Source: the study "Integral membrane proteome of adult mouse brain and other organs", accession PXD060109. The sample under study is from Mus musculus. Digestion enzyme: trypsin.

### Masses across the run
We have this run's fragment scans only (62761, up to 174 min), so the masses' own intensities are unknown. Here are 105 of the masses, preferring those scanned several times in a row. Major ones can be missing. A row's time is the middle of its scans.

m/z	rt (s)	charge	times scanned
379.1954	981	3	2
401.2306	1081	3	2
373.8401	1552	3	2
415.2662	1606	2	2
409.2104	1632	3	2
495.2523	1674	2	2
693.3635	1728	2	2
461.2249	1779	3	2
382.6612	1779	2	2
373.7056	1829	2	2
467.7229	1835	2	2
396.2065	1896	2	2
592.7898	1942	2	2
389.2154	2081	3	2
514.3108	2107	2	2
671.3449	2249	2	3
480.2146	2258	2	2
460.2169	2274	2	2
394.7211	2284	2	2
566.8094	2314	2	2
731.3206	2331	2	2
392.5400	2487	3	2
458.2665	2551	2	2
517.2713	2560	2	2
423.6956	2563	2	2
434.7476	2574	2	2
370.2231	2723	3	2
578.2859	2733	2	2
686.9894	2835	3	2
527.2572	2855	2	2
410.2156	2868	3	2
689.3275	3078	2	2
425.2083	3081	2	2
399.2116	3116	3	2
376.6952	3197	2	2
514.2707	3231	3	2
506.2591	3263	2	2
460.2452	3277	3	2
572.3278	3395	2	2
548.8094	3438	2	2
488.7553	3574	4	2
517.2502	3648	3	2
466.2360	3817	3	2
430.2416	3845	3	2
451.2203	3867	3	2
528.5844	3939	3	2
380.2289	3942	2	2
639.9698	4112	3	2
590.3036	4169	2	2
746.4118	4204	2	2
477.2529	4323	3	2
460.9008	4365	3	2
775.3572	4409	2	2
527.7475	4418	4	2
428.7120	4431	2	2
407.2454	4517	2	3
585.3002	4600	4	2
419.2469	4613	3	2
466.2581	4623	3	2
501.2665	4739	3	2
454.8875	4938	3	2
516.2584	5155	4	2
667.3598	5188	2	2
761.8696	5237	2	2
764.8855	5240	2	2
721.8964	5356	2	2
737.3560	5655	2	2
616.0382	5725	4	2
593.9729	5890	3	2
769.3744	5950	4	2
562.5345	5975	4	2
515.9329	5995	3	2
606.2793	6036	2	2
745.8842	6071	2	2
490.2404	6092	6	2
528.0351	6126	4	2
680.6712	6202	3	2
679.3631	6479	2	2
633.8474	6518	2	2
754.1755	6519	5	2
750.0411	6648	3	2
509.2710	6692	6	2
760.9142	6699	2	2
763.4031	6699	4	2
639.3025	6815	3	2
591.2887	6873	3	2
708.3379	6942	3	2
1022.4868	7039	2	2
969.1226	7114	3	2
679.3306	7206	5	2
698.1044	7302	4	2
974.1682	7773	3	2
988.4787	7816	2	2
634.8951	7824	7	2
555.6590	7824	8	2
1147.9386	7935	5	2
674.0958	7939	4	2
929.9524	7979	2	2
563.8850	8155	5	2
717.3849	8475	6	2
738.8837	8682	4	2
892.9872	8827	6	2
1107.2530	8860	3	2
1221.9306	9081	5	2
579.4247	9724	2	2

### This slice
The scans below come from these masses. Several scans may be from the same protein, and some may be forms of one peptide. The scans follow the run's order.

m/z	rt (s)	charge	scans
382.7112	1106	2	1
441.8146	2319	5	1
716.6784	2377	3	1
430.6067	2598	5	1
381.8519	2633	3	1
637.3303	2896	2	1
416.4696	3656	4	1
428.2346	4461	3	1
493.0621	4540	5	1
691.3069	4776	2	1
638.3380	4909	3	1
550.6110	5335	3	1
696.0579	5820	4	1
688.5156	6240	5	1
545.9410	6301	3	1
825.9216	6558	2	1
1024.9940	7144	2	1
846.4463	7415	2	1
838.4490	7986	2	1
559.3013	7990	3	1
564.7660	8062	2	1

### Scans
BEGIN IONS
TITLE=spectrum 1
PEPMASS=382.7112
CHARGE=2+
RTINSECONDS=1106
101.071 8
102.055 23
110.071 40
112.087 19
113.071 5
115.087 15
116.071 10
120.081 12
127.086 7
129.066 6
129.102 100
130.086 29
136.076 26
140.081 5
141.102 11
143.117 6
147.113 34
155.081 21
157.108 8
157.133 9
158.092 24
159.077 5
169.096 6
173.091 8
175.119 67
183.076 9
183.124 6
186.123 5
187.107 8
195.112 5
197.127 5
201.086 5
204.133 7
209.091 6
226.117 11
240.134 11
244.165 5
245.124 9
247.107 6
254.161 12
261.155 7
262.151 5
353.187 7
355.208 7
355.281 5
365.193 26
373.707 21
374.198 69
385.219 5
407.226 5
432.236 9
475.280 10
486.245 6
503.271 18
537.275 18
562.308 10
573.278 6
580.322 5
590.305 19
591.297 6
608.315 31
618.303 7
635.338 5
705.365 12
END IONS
Possible sequences:
1. RAGFASR: 99%
Protein: Unconventional myosin-Ig (Myo1g, Q5SUA5)
What each peak is: 112.087 R-NH3 immonium | 120.081 F immonium | 157.108 y1-H2O | 158.092 y1-NH3 | 175.119 y1 | 245.124 y2-NH3 | 262.151 y2 | 373.707 precursor-H2O^2+ | 374.198 precursor-NH3^2+ | 432.236 b4 | 475.280 a5 | 486.245 b5-NH3 | 503.271 b5 | 537.275 y5 | 562.308 a6 | 573.278 b6-NH3 | 590.305 b6 | 608.315 y6

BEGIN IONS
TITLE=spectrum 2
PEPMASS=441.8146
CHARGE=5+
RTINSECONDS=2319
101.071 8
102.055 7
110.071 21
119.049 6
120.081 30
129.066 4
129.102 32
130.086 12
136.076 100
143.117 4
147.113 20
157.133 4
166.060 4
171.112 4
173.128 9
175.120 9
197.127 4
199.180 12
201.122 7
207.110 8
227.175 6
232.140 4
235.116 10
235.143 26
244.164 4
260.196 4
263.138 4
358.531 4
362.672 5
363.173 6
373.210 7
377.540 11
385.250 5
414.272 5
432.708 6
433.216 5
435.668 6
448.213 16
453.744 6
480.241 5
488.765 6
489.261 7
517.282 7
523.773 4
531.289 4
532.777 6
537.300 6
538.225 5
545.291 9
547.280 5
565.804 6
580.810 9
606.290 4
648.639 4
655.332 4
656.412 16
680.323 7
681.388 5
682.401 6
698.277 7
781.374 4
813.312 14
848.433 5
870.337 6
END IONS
Possible sequences:
1. YVDSSHDRDPH(+57.02)QLNSHLK: 20%
2. YVDSSHDRDPHQLNSH(+57.02)LK: 15%
3. another sequence or form: 65%
Positional isomers that this scan does not fully resolve.
Protein: Caveolin-2 (Cav2, Q9WVC3), if the peptide is right
What each peak is, assuming the first: 101.071 Q immonium | 110.071 H immonium | 129.102 y1-H2O | 130.086 y1-NH3 | 136.076 Y immonium | 147.113 y1 | 235.143 a2 | 260.196 y2 | 263.138 b2 | 377.540 y9^3+ | 517.282 y8^2+ | 538.225 b9^2+ | 565.804 y9^2+

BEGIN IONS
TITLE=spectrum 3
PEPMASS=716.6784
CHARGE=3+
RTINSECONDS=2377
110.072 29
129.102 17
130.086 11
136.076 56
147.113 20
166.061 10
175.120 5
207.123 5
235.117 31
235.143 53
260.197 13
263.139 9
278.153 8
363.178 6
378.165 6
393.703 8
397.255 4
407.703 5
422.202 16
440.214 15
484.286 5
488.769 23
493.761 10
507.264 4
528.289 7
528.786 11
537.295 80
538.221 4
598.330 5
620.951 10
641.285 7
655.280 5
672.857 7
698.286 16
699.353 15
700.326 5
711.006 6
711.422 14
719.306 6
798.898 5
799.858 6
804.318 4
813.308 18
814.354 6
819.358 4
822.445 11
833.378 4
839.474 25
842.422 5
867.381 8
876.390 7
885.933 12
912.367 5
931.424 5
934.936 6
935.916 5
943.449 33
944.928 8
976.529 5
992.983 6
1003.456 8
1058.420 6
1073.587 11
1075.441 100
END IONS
Possible sequences:
1. YVDSSHDRDPHQLNSHLK: 99%
Protein: Caveolin-2 (Cav2, Q9WVC3)
What each peak is: 110.072 H immonium | 129.102 y1-H2O | 130.086 y1-NH3 | 136.076 Y immonium | 147.113 y1 | 207.123 PH-CO internal | 235.117 PH internal | 235.143 a2 | 260.197 y2 | 263.139 b2 | 363.178 PHQ internal | 378.165 b3 | 397.255 y3 | 484.286 y4 | 488.769 y8^2+ | 528.289 y9-H2O^2+ | 528.786 y9-NH3^2+ | 537.295 y9^2+ | 538.221 b9^2+ | 598.330 y5 | 655.280 b11^2+ | 672.857 y11^2+ | 711.006 precursor-NH3^3+ | 711.422 y6 | 719.306 b12^2+ | 798.898 y13^2+ | 804.318 b7 | 822.445 y7-NH3 | 839.474 y7 | 842.422 y14^2+ | 867.381 b15-H2O^2+ | 876.390 b15^2+ | 885.933 y15^2+ | 934.936 y16-NH3^2+ | 935.916 b16-H2O^2+ | 943.449 y16^2+ | 944.928 b16^2+ | 976.529 y8 | 992.983 y17^2+ | 1058.420 b9-NH3 | 1073.587 y9 | 1075.441 b9

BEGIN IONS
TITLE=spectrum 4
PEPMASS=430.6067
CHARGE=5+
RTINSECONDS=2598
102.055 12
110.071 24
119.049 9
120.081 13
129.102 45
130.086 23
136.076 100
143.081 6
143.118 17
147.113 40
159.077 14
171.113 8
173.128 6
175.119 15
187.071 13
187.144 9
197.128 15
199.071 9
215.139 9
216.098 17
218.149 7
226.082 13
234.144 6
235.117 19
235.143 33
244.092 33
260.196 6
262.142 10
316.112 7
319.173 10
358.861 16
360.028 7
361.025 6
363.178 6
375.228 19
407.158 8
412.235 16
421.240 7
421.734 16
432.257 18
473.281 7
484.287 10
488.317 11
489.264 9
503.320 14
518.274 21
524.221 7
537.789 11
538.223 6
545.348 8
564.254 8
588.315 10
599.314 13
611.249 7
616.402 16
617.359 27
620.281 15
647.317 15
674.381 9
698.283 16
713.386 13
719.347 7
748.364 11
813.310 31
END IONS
Compared with scan 3, the neutral mass is about 0.98 Da heavier. Shared peaks include scan 3's b9^2+, y1, y2 and y4. Moved by the same mass, divided by the ion's charge: that scan's y5 to 599.314, y8^2+ to 489.264, y9^2+ to 537.789.
Possible sequences:
1. YVDSSHDRDPHQLN(+0.98)SHLK: 85%
2. another sequence or form: 15%
Protein: Caveolin-2 (Cav2, Q9WVC3)
What each peak is: 110.071 H immonium | 129.102 y1-H2O | 130.086 y1-NH3 | 136.076 Y immonium | 147.113 y1 | 235.143 a2 | 260.196 y2 | 358.861 y9^3+ | 363.178 PHQ internal | 484.287 y4 | 489.264 y8^2+ | 524.221 HDRD internal | 537.789 y9^2+ | 538.223 b9^2+ | 599.314 y5

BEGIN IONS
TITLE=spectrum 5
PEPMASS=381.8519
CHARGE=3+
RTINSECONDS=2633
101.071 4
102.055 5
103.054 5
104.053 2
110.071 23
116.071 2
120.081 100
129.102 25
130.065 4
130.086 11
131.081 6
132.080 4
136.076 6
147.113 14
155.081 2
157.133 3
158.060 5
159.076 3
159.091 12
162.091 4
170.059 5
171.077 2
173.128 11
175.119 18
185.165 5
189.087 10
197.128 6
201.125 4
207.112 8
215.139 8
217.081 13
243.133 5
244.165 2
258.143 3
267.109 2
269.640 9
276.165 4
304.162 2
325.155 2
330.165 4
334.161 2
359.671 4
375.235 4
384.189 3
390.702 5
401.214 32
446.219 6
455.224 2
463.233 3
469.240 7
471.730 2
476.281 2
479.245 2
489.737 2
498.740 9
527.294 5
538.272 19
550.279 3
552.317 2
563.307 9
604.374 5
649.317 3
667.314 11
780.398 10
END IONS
Possible sequences:
1. FSELEHPER: 99%
Protein: TGF-beta receptor type-2 (Tgfbr2, Q62312)
What each peak is: 102.055 E immonium | 110.071 H immonium | 120.081 F immonium | 175.119 y1 | 189.087 SE-CO internal | 207.112 a2 | 215.139 EL-CO internal | 217.081 SE internal | 243.133 EL internal | 267.109 EH internal | 269.640 y4^2+ | 304.162 y2 | 325.155 y5-H2O^2+ | 330.165 SEL internal | 334.161 y5^2+ | 384.189 y3-NH3 | 390.702 y6^2+ | 401.214 y3 | 446.219 y7-H2O^2+ | 455.224 y7^2+ | 489.737 y8-H2O^2+ | 498.740 y8^2+ | 538.272 y4 | 667.314 y5 | 780.398 y6

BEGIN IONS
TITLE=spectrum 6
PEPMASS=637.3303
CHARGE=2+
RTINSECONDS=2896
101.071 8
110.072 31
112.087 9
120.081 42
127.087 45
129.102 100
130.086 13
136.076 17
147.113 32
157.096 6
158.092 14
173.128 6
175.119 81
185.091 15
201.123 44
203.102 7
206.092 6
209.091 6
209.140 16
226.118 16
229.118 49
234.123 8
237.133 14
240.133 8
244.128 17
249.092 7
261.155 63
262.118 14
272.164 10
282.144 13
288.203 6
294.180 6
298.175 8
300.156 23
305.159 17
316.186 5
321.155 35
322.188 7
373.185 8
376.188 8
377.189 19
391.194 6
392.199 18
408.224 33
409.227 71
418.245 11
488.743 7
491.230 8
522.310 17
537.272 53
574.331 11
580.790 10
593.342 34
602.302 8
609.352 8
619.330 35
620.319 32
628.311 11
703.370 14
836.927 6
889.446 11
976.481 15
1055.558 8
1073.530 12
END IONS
Possible sequences:
1. LSPSWESSKPR: 99%
Protein: TGF-beta receptor type-2 (Tgfbr2, Q62312)
What each peak is: 112.087 R-NH3 immonium | 158.092 y1-NH3 | 173.128 a2 | 175.119 y1 | 201.123 b2 | 298.175 b3 | 488.743 y8^2+ | 537.272 y9^2+ | 574.331 y5 | 580.790 y10^2+ | 703.370 y6 | 889.446 y7 | 976.481 y8 | 1073.530 y9

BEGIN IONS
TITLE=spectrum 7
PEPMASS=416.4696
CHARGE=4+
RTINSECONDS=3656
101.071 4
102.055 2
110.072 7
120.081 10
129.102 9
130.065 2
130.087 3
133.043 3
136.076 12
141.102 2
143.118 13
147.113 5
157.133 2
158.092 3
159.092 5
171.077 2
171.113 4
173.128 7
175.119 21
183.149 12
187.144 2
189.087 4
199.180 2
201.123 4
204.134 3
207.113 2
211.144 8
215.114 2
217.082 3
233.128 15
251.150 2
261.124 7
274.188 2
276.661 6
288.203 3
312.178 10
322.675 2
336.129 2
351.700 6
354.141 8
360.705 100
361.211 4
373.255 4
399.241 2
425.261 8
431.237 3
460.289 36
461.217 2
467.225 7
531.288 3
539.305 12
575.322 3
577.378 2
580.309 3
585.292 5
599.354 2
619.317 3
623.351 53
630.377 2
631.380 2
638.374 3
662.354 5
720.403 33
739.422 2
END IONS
Possible sequences:
1. SEHLIQTDTVNLHR: 99%
Protein: Ras-related protein Rab-9A (Rab9a, Q9R0M6)
What each peak is: 101.071 Q immonium | 102.055 E immonium | 110.072 H immonium | 158.092 y1-NH3 | 175.119 y1 | 189.087 a2 | 217.082 b2 | 312.178 y2 | 336.129 b3-H2O | 354.141 b3 | 361.211 y6-H2O^2+ | 425.261 y3 | 467.225 b4 | 539.305 y4 | 580.309 b5 | 638.374 y5 | 739.422 y6

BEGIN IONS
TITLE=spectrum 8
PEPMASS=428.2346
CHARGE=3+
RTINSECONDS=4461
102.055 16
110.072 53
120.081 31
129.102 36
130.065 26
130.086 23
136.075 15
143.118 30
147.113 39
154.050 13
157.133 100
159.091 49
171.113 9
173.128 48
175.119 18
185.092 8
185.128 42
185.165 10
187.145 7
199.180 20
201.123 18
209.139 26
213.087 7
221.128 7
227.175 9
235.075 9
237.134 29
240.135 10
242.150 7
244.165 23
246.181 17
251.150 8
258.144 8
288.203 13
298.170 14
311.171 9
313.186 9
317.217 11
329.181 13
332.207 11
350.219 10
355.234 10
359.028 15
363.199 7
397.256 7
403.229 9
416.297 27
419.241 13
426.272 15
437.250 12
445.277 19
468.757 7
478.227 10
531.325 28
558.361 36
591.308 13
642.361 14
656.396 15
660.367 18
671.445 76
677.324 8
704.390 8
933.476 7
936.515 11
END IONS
Possible sequences:
1. HVISWEDLRK: 99%
Protein: TGF-beta receptor type-2 (Tgfbr2, Q62312)
What each peak is: 102.055 E immonium | 110.072 H immonium | 129.102 y1-H2O | 130.086 y1-NH3 | 147.113 y1 | 159.091 W immonium | 209.139 a2 | 237.134 b2 | 332.207 b3-H2O | 350.219 b3 | 416.297 y3 | 419.241 b4-H2O | 437.250 b4 | 531.325 y4 | 642.361 y5-H2O | 660.367 y5 | 933.476 y7

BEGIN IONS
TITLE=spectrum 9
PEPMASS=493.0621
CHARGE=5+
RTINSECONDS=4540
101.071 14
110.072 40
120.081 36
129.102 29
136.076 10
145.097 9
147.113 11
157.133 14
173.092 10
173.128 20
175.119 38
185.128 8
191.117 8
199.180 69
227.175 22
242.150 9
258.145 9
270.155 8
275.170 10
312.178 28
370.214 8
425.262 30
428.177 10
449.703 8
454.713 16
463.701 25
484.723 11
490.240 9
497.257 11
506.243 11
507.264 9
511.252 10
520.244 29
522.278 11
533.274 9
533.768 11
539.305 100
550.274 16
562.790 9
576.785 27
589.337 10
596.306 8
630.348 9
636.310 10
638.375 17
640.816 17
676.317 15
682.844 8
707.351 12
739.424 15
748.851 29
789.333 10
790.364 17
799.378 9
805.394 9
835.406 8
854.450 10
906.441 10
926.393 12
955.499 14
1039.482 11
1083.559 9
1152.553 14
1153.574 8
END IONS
Compared with scan 7, this peptide measures about 798.42 Da heavier. The peaks in common include scan 7's y1, y2, y3, y4, y5 and y6. Shifted by that mass: scan 7's b3 to 1152.553 (b10 here).
Possible sequences:
1. ILATEDRSEHLIQTDTVNLHR: 99%
Protein: Ras-related protein Rab-9A (Rab9a, Q9R0M6)
What each peak is: 101.071 Q immonium | 110.072 H immonium | 157.133 LA-CO internal | 175.119 y1 | 185.128 LA internal | 199.180 a2 | 227.175 b2 | 242.150 IQ internal | 270.155 y4^2+ | 312.178 y2 | 370.214 y6^2+ | 425.262 y3 | 522.278 y4-NH3 | 533.274 y9-H2O^2+ | 533.768 y9-NH3^2+ | 539.305 y4 | 576.785 b10^2+ | 638.375 y5 | 739.424 y6 | 854.450 y7 | 955.499 y8 | 1083.559 y9 | 1152.553 b10
Probably mixed in: TAAANAAAGAAENAFR [z=3] - 173.092 b2 | 507.264 y4 | 636.310 y5 | 707.351 y6 | 835.406 y8 | 906.441 y9

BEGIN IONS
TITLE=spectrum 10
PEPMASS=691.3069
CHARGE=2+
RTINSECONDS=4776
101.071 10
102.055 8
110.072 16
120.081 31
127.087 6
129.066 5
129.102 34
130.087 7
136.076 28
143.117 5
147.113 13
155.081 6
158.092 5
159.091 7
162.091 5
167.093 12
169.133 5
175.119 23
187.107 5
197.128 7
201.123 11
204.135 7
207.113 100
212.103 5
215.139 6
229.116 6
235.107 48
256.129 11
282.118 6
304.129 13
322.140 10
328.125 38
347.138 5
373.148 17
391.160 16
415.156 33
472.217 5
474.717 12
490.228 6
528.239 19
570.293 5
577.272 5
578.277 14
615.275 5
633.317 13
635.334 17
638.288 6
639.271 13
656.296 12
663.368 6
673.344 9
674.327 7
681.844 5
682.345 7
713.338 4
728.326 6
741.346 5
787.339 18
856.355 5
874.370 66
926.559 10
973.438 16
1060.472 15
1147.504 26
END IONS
Possible sequences:
1. SFSSVSMQLSH(+57.02)D: 65%
2. SFSSVSMQLSHD(+57.02): 10%
3. another sequence or form: 25%
Positional isomers that this scan does not fully resolve.
Protein: Caveolin-2 (Cav2, Q9WVC3), if the peptide is right
What each peak is, assuming the first: 101.071 Q immonium | 110.072 H immonium | 120.081 F immonium | 187.107 SV internal | 201.123 LS internal | 207.113 a2 | 235.107 b2 | 282.118 SH(+57.02) internal | 304.129 b3-H2O | 322.140 b3 | 328.125 y2 | 347.138 SMQ internal | 391.160 b4-H2O | 415.156 y3 | 490.228 b5-H2O | 528.239 y4 | 638.288 y5-H2O | 639.271 y5-NH3 | 656.296 y5 | 787.339 y6 | 856.355 y7-H2O | 874.370 y7 | 973.438 y8 | 1060.472 y9 | 1147.504 y10

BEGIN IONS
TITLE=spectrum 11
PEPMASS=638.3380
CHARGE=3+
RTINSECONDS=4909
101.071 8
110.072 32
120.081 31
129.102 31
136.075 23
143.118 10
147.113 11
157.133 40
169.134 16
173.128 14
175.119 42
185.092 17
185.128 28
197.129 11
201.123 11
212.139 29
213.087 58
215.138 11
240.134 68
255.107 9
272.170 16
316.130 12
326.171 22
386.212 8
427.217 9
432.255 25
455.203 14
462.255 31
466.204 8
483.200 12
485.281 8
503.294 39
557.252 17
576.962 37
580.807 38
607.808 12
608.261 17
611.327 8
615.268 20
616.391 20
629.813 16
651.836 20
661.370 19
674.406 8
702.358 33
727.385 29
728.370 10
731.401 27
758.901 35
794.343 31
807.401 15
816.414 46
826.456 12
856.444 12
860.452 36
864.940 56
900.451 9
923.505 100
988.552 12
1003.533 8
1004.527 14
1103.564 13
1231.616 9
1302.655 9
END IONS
Possible sequences:
1. IAPDLTAQDKEDIASVAR: 99%
Protein: Dihydroorotate dehydrogenase (quinone), mitochondrial (Dhodh, O35435)
What each peak is: 101.071 Q immonium | 157.133 a2 | 175.119 y1 | 185.128 b2 | 326.171 PDL internal | 427.217 PDLT internal | 432.255 y4 | 485.281 y5-H2O | 503.294 y5 | 576.962 y16^3+ | 607.808 y11-NH3^2+ | 651.836 y12^2+ | 702.358 y13^2+ | 731.401 y7 | 758.901 y14^2+ | 807.401 y15-H2O^2+ | 816.414 y15^2+ | 860.452 y8 | 864.940 y16^2+ | 900.451 y17^2+ | 1103.564 y10 | 1231.616 y11 | 1302.655 y12

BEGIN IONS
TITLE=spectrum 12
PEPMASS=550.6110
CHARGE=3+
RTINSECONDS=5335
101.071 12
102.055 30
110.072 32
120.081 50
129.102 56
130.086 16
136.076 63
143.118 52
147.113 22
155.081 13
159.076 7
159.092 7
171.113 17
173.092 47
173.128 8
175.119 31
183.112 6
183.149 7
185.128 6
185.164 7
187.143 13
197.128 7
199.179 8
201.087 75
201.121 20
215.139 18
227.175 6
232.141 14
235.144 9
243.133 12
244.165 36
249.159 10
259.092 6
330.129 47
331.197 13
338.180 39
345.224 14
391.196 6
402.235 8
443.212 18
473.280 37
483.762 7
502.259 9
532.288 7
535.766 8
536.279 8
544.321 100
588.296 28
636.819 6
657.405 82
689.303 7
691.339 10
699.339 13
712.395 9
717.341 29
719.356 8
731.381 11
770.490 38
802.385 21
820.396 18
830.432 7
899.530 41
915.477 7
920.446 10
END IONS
Possible sequences:
1. LTYHGFTLEDAASPK: 99%
Protein: TGF-beta receptor type-2 (Tgfbr2, Q62312)
What each peak is: 102.055 E immonium | 110.072 H immonium | 120.081 F immonium | 129.102 y1-H2O | 130.086 y1-NH3 | 136.076 Y immonium | 147.113 y1 | 187.143 a2 | 197.128 b2-H2O | 215.139 b2 | 244.165 y2 | 331.197 y3 | 402.235 y4 | 588.296 y6 | 636.819 y12^2+ | 699.339 y7-H2O | 717.341 y7 | 719.356 b6 | 802.385 b7-H2O | 820.396 b7 | 830.432 y8 | 915.477 b8-H2O
Probably mixed in: AEELLAQLGR [z=2] - 175.119 y1 | 201.087 b2 | 232.141 y2 | 330.129 b3 | 345.224 y3 | 443.212 b4 | 473.280 y4 | 544.321 y5 | 657.405 y6 | 770.490 y7 | 899.530 y8

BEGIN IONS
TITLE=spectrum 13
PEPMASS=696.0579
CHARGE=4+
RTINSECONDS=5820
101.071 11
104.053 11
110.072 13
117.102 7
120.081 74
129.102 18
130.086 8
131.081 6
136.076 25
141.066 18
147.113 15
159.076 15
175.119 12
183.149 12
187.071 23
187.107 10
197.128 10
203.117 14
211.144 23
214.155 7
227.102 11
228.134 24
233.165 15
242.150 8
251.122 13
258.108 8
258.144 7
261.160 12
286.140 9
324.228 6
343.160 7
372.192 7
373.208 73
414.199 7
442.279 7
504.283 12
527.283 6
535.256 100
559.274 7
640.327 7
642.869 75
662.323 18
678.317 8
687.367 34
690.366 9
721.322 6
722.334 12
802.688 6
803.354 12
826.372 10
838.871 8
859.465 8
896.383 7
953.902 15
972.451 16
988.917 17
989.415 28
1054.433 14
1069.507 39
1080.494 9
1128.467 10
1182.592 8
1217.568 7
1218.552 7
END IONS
Possible sequences:
1. ADVQLFMADDAYSHHSGVDYADPEK: 99%
Protein: Caveolin-2 (Cav2, Q9WVC3)
What each peak is: 101.071 Q immonium | 104.053 M immonium | 110.072 H immonium | 120.081 F immonium | 129.102 y1-H2O | 130.086 y1-NH3 | 136.076 Y immonium | 147.113 y1 | 159.076 a2 | 187.071 b2 | 187.107 y3^2+ | 258.144 a3 | 286.140 b3 | 343.160 DVQ internal | 373.208 y3 | 414.199 b4 | 527.283 b5 | 559.274 y5 | 721.322 y13^2+ | 722.334 y6 | 988.917 y18^2+ | 989.415 y18^2+ iso1 | 1054.433 y19^2+ | 1080.494 y10
Probably mixed in: IPLPPSWTDNPR [z=2] - 175.119 y1 | 211.144 b2 | 324.228 b3 | 972.451 y8 | 1069.507 y9 | 1182.592 y10

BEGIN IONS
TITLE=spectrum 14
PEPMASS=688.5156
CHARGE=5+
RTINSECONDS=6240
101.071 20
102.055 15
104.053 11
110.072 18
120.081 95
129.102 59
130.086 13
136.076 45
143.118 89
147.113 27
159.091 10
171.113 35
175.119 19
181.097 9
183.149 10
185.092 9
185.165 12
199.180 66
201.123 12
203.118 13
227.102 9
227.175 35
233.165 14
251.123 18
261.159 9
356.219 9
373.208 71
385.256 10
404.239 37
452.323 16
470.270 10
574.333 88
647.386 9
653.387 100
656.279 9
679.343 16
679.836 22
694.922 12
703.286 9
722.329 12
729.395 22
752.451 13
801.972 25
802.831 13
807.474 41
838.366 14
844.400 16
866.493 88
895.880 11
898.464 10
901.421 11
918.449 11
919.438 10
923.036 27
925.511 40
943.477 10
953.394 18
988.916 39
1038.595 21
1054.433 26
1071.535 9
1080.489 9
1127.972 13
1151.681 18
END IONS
Against scan 13, the neutral mass is about 657.34 Da heavier. Shared peaks include that scan's y1, y3, y6, y10, y18^2+ and y19^2+. Shifted by that mass: scan 13's b2 to 844.400 (b8 here), b3 to 943.477 (b9 here), b4 to 1071.535 (b10 here).
Possible sequences:
1. GLETEKADVQLFMADDAYSHHSGVDYADPEK: 90%
Protein: Caveolin-2 (Cav2, Q9WVC3)
What each peak is: 101.071 Q immonium | 102.055 E immonium | 104.053 M immonium | 110.072 H immonium | 120.081 F immonium | 129.102 y1-H2O | 130.086 y1-NH3 | 136.076 Y immonium | 143.118 a2 | 147.113 y1 | 171.113 b2 | 373.208 y3 | 703.286 y19^3+ | 722.329 y6 | 838.366 y15^2+ | 844.400 b8 | 895.880 y16^2+ | 943.477 b9 | 953.394 y17^2+ | 988.916 y18^2+ | 1054.433 y19^2+ | 1071.535 b10 | 1080.489 y10 | 1127.972 y20^2+

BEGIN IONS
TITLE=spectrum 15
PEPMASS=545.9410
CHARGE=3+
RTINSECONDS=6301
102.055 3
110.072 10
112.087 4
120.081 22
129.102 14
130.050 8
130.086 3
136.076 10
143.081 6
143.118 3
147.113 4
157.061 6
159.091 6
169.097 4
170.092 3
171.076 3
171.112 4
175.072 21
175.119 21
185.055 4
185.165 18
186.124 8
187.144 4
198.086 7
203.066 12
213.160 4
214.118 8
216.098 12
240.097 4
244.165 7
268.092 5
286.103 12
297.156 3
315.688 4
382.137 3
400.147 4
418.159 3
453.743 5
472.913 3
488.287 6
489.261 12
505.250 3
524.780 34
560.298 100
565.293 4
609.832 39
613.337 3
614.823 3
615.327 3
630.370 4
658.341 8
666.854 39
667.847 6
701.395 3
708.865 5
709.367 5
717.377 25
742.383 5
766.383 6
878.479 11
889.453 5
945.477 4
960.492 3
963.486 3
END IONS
Possible sequences:
1. DSTNVAAAFEEAVRR: 99%
Protein: Ras-related protein Rab-9A (Rab9a, Q9R0M6)
What each peak is: 102.055 E immonium | 112.087 R-NH3 immonium | 120.081 F immonium | 143.081 AA internal | 143.118 VA-CO internal | 171.112 VA internal | 175.072 a2 | 175.119 y1 | 185.055 b2-H2O | 186.124 NV-CO internal | 198.086 TN-H2O internal | 203.066 b2 | 214.118 NV internal | 216.098 TN internal | 286.103 b3-H2O | 315.688 y5^2+ | 400.147 b4-H2O | 418.159 b4 | 453.743 y7^2+ | 489.261 y8^2+ | 524.780 y9^2+ | 560.298 y10^2+ | 609.832 y11^2+ | 613.337 y5-NH3 | 630.370 y5 | 658.341 y12-NH3^2+ | 666.854 y12^2+ | 708.865 y13-NH3^2+ | 709.367 y13-NH3^2+ iso1 | 717.377 y13^2+ | 742.383 y6-NH3 | 889.453 y7-NH3 | 960.492 y8-NH3

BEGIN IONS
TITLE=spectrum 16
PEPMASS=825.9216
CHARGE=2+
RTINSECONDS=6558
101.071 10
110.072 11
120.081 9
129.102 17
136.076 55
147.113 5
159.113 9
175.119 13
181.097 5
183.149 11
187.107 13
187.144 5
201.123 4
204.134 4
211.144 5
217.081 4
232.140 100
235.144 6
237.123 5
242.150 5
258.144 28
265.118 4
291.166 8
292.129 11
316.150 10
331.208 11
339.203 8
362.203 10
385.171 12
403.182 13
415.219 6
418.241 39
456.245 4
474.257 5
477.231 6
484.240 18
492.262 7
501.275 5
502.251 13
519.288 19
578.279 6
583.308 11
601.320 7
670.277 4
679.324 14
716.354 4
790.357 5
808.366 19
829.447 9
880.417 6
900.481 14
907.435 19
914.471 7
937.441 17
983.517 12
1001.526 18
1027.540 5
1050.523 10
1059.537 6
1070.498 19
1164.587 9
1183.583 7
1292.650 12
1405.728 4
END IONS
Possible sequences:
1. SVTDVVIGPLC(+47.98)TSVGR: 90%
Protein: Caveolin-2 (Cav2, Q9WVC3)
What each peak is: 159.113 a2 | 175.119 y1 | 183.149 PL-CO internal | 187.107 b2 | 201.123 VT internal | 211.144 PL internal | 217.081 TD internal | 232.140 y2 | 316.150 VTD internal | 331.208 y3 | 385.171 b4-H2O | 403.182 b4 | 415.219 VTDV internal | 418.241 y4 | 474.257 a5 | 484.240 b5-H2O | 501.275 y5-H2O | 502.251 b5 | 519.288 y5 | 583.308 b6-H2O | 601.320 b6 | 670.277 y6 | 880.417 y8 | 937.441 y9 | 1050.523 y10

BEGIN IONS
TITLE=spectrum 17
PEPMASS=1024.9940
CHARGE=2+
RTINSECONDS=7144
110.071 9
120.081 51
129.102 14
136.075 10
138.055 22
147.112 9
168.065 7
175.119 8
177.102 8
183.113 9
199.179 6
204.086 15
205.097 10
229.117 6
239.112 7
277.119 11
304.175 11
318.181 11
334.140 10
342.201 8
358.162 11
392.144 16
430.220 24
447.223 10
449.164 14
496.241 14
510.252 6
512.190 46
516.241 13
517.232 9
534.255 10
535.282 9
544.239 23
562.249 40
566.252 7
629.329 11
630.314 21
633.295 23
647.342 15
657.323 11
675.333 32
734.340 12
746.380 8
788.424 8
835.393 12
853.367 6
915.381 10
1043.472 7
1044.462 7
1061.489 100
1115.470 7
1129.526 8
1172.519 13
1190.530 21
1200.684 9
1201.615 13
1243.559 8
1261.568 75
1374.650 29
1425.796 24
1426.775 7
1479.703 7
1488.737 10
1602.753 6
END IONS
Possible sequences:
1. LGFEDLIAEPETTHSFDK: 99%
Protein: Caveolin-2 (Cav2, Q9WVC3)
What each peak is: 110.071 H immonium | 120.081 F immonium | 129.102 y1-H2O | 147.112 y1 | 177.102 GF-CO internal | 205.097 GF internal | 229.117 DL internal | 239.112 TH internal | 277.119 FE internal | 318.181 b3 | 334.140 GFE internal | 342.201 DLI internal | 358.162 EDL internal | 392.144 FED internal | 447.223 b4 | 449.164 GFED internal | 496.241 y4 | 534.255 a5 | 544.239 b5-H2O | 562.249 b5 | 566.252 PETTH internal | 633.295 y5 | 647.342 a6 | 657.323 b6-H2O | 675.333 b6 | 734.340 y6 | 788.424 b7 | 835.393 y7 | 1043.472 y9-H2O | 1044.462 y9-NH3 | 1061.489 y9 | 1172.519 y10-H2O | 1190.530 y10 | 1243.559 y11-H2O | 1261.568 y11 | 1374.650 y12 | 1602.753 y14

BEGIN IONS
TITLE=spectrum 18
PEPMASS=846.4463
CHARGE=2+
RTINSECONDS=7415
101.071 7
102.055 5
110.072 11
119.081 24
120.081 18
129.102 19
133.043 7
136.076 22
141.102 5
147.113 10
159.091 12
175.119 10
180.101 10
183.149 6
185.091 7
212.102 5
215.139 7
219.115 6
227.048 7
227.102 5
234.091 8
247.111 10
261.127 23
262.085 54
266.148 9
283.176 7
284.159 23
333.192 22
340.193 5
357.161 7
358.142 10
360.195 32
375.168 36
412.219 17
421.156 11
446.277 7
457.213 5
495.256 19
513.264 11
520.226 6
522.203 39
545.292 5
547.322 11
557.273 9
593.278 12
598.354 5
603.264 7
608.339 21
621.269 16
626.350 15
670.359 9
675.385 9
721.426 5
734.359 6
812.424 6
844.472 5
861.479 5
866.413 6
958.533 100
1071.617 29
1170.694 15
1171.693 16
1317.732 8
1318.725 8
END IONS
Possible sequences:
1. TC(+57.02)LM(+15.99)VLPSVQTIWK: 99%
Protein: Caveolin-2 (Cav2, Q9WVC3)
What each peak is: 101.071 Q immonium | 129.102 y1-H2O | 133.043 C(cam) immonium | 147.113 y1 | 159.091 W immonium | 185.091 PS internal | 215.139 TI internal | 219.115 M(+15.99)V-CO internal | 234.091 a2 | 247.111 M(+15.99)V internal | 261.127 LM(+15.99) internal | 262.085 b2 | 266.148 PSV-H2O internal | 284.159 PSV internal | 333.192 y2 | 357.161 b3-H2O | 360.195 LM(+15.99)V internal | 375.168 b3 | 412.219 PSVQ internal | 421.156 C(+57.02)LM(+15.99) internal | 446.277 y3 | 513.264 PSVQT internal | 520.226 C(+57.02)LM(+15.99)V internal | 522.203 b4 | 547.322 y4 | 557.273 b5-CH4SO | 593.278 a5 | 603.264 b5-H2O | 621.269 b5 | 626.350 PSVQTI internal | 670.359 b6-CH4SO | 675.385 y5 | 734.359 b6 | 861.479 y7 | 958.533 y8 | 1071.617 y9 | 1170.694 y10 | 1171.693 y10 iso1 | 1317.732 y11 | 1318.725 y11 iso1

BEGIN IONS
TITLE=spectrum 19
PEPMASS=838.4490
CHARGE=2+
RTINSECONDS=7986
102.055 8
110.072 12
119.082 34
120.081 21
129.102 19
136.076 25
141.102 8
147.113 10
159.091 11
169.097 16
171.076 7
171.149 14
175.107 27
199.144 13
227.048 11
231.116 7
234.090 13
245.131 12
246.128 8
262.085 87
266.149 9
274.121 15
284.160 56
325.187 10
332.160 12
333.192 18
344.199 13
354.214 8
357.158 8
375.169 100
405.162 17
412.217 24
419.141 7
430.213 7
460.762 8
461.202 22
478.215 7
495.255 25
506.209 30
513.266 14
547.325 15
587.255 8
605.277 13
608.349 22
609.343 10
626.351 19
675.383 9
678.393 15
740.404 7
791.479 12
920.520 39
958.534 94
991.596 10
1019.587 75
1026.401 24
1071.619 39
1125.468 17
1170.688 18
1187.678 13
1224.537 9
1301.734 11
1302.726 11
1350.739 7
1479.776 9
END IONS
Compared with scan 18, this peptide measures about 15.99 Da lighter. Recurring here: scan 18's b3, y1, y2, y4, y5, y8, y9 and y10. Shifted by that mass: that scan's b4 to 506.209, b5 to 605.277, y11 to 1301.734.
Possible sequences:
1. TC(+57.02)LMVLPSVQTIWK: 99%
Protein: Caveolin-2 (Cav2, Q9WVC3)
What each peak is: 129.102 y1-H2O | 147.113 y1 | 159.091 W immonium | 234.090 a2 | 262.085 b2 | 266.149 PSV-H2O internal | 284.160 PSV internal | 333.192 y2 | 344.199 LMV internal | 357.158 b3-H2O | 375.169 b3 | 405.162 C(+57.02)LM internal | 412.217 PSVQ internal | 478.215 a4 | 506.209 b4 | 513.266 PSVQT internal | 547.325 y4 | 605.277 b5 | 626.351 PSVQTI internal | 675.383 y5 | 958.534 y8 | 1071.619 y9 | 1170.688 y10 | 1301.734 y11 | 1302.726 y11 iso1
Probably mixed in: KGPAPLNLEVPAYEFTSDDVVVVG [z=3] - 175.107 y2 | 354.214 b4 | 678.393 b7 | 791.479 b8 | 920.520 b9 | 1019.587 b10 | 1187.678 b12 | 1350.739 b13 | 1479.776 b14

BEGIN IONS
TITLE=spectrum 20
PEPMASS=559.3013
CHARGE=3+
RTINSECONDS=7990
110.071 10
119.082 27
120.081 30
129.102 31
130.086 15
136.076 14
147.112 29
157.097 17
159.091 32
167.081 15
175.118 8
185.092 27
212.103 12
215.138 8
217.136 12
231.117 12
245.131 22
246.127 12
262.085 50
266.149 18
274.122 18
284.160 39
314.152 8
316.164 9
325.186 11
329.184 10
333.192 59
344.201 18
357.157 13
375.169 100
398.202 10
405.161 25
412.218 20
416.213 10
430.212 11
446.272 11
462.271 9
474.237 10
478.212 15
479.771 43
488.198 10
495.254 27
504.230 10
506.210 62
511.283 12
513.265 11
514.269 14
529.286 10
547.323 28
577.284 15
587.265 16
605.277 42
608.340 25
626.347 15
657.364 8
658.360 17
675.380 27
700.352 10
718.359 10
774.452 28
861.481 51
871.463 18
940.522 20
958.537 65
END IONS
Same neutral mass as scan 19, at another charge and at about the same time. Shared peaks include that scan's b3, b4, b5, y1, y2, y4, y5 and y8.
Possible sequences:
1. TC(+57.02)LMVLPSVQTIWK: 99%
Protein: Caveolin-2 (Cav2, Q9WVC3)
What each peak is: 129.102 y1-H2O | 130.086 y1-NH3 | 147.112 y1 | 157.097 PS-CO internal | 159.091 W immonium | 167.081 PS-H2O internal | 185.092 PS internal | 215.138 TI internal | 217.136 LM-CO internal | 231.117 MV internal | 245.131 LM internal | 246.127 C(+57.02)L-CO internal | 262.085 b2 | 266.149 PSV-H2O internal | 274.122 C(+57.02)L internal | 284.160 PSV internal | 316.164 y2-NH3 | 333.192 y2 | 344.201 LMV internal | 357.157 b3-H2O | 375.169 b3 | 405.161 C(+57.02)LM internal | 412.218 PSVQ internal | 416.213 SVQT internal | 446.272 y3 | 478.212 a4 | 479.771 y8^2+ | 488.198 b4-H2O | 504.230 C(+57.02)LMV internal | 506.210 b4 | 513.265 PSVQT internal | 547.323 y4 | 577.284 a5 | 587.265 b5-H2O | 605.277 b5 | 626.347 PSVQTI internal | 657.364 y5-H2O | 658.360 y5-NH3 | 675.380 y5 | 700.352 b6-H2O | 718.359 b6 | 774.452 y6 | 861.481 y7 | 940.522 y8-H2O | 958.537 y8

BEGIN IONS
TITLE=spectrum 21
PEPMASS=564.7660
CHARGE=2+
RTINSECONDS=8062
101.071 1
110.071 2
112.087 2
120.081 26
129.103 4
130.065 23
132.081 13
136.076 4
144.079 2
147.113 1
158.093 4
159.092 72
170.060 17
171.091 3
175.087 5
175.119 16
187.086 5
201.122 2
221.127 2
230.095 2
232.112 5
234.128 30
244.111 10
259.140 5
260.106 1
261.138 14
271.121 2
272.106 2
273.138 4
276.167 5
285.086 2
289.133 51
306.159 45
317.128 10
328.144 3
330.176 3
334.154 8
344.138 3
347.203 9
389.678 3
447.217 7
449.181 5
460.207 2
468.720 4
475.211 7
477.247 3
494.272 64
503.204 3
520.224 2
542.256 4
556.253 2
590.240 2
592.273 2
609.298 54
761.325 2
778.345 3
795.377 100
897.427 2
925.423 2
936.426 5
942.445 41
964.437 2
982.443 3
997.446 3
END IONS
Possible sequences:
1. WFWDFATR: 99%
Protein: Hemopexin (Hpx, Q91X72)
What each peak is: 112.087 R-NH3 immonium | 120.081 F immonium | 158.093 y1-NH3 | 159.092 W immonium | 175.119 y1 | 259.140 y2-NH3 | 276.167 y2 | 306.159 a2 | 330.176 y3-NH3 | 334.154 b2 | 347.203 y3 | 389.678 y6-NH3^2+ | 449.181 FWD internal | 477.247 y4-NH3 | 494.272 y4 | 556.253 precursor-NH3^2+ | 592.273 y5-NH3 | 609.298 y5 | 778.345 y6-NH3 | 795.377 y6 | 925.423 y7-NH3 | 942.445 y7

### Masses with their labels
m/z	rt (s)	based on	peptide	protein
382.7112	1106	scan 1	RAGFASR	Myo1g
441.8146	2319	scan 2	YVDSSHDRDPH(+57.02)QLNSHLK (only a guess)	Cav2, if the peptide is right
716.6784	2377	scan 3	YVDSSHDRDPHQLNSHLK	Cav2
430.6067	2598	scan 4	YVDSSHDRDPHQLN(+0.98)SHLK	Cav2
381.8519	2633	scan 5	FSELEHPER	Tgfbr2
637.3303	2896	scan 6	LSPSWESSKPR	Tgfbr2
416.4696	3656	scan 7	SEHLIQTDTVNLHR	Rab9a
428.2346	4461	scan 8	HVISWEDLRK	Tgfbr2
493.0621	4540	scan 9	ILATEDRSEHLIQTDTVNLHR	Rab9a
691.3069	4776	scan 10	SFSSVSMQLSH(+57.02)D (uncertain)	Cav2, if the peptide is right
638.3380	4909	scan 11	IAPDLTAQDKEDIASVAR	Dhodh
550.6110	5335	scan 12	LTYHGFTLEDAASPK	Tgfbr2
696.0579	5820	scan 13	ADVQLFMADDAYSHHSGVDYADPEK	Cav2
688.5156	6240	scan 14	GLETEKADVQLFMADDAYSHHSGVDYADPEK	Cav2
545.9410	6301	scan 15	DSTNVAAAFEEAVRR	Rab9a
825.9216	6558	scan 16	SVTDVVIGPLC(+47.98)TSVGR	Cav2
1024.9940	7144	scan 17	LGFEDLIAEPETTHSFDK	Cav2
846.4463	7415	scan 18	TC(+57.02)LM(+15.99)VLPSVQTIWK	Cav2
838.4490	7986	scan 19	TC(+57.02)LMVLPSVQTIWK	Cav2
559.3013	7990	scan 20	TC(+57.02)LMVLPSVQTIWK	Cav2
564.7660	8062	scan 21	WFWDFATR	Hpx

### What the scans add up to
- Scans 3, 4, 13, 14, 16, 17, 18, 19 and 20: 6 peptides of Caveolin-2 (Cav2, Q9WVC3). These scans cover residues 2-68 and 121-150 of its 162 residues. Scans 2 and 10 may belong here too.
- Scans 5, 6, 8 and 12: 4 peptides of TGF-beta receptor type-2 (Tgfbr2, Q62312). These scans cover residues 106-120, 197-207, 340-349 and 538-546 of its 567 residues.
- Scans 7, 9 and 15: 3 peptides of Ras-related protein Rab-9A (Rab9a, Q9R0M6). These scans cover residues 157-192 of its 201 residues.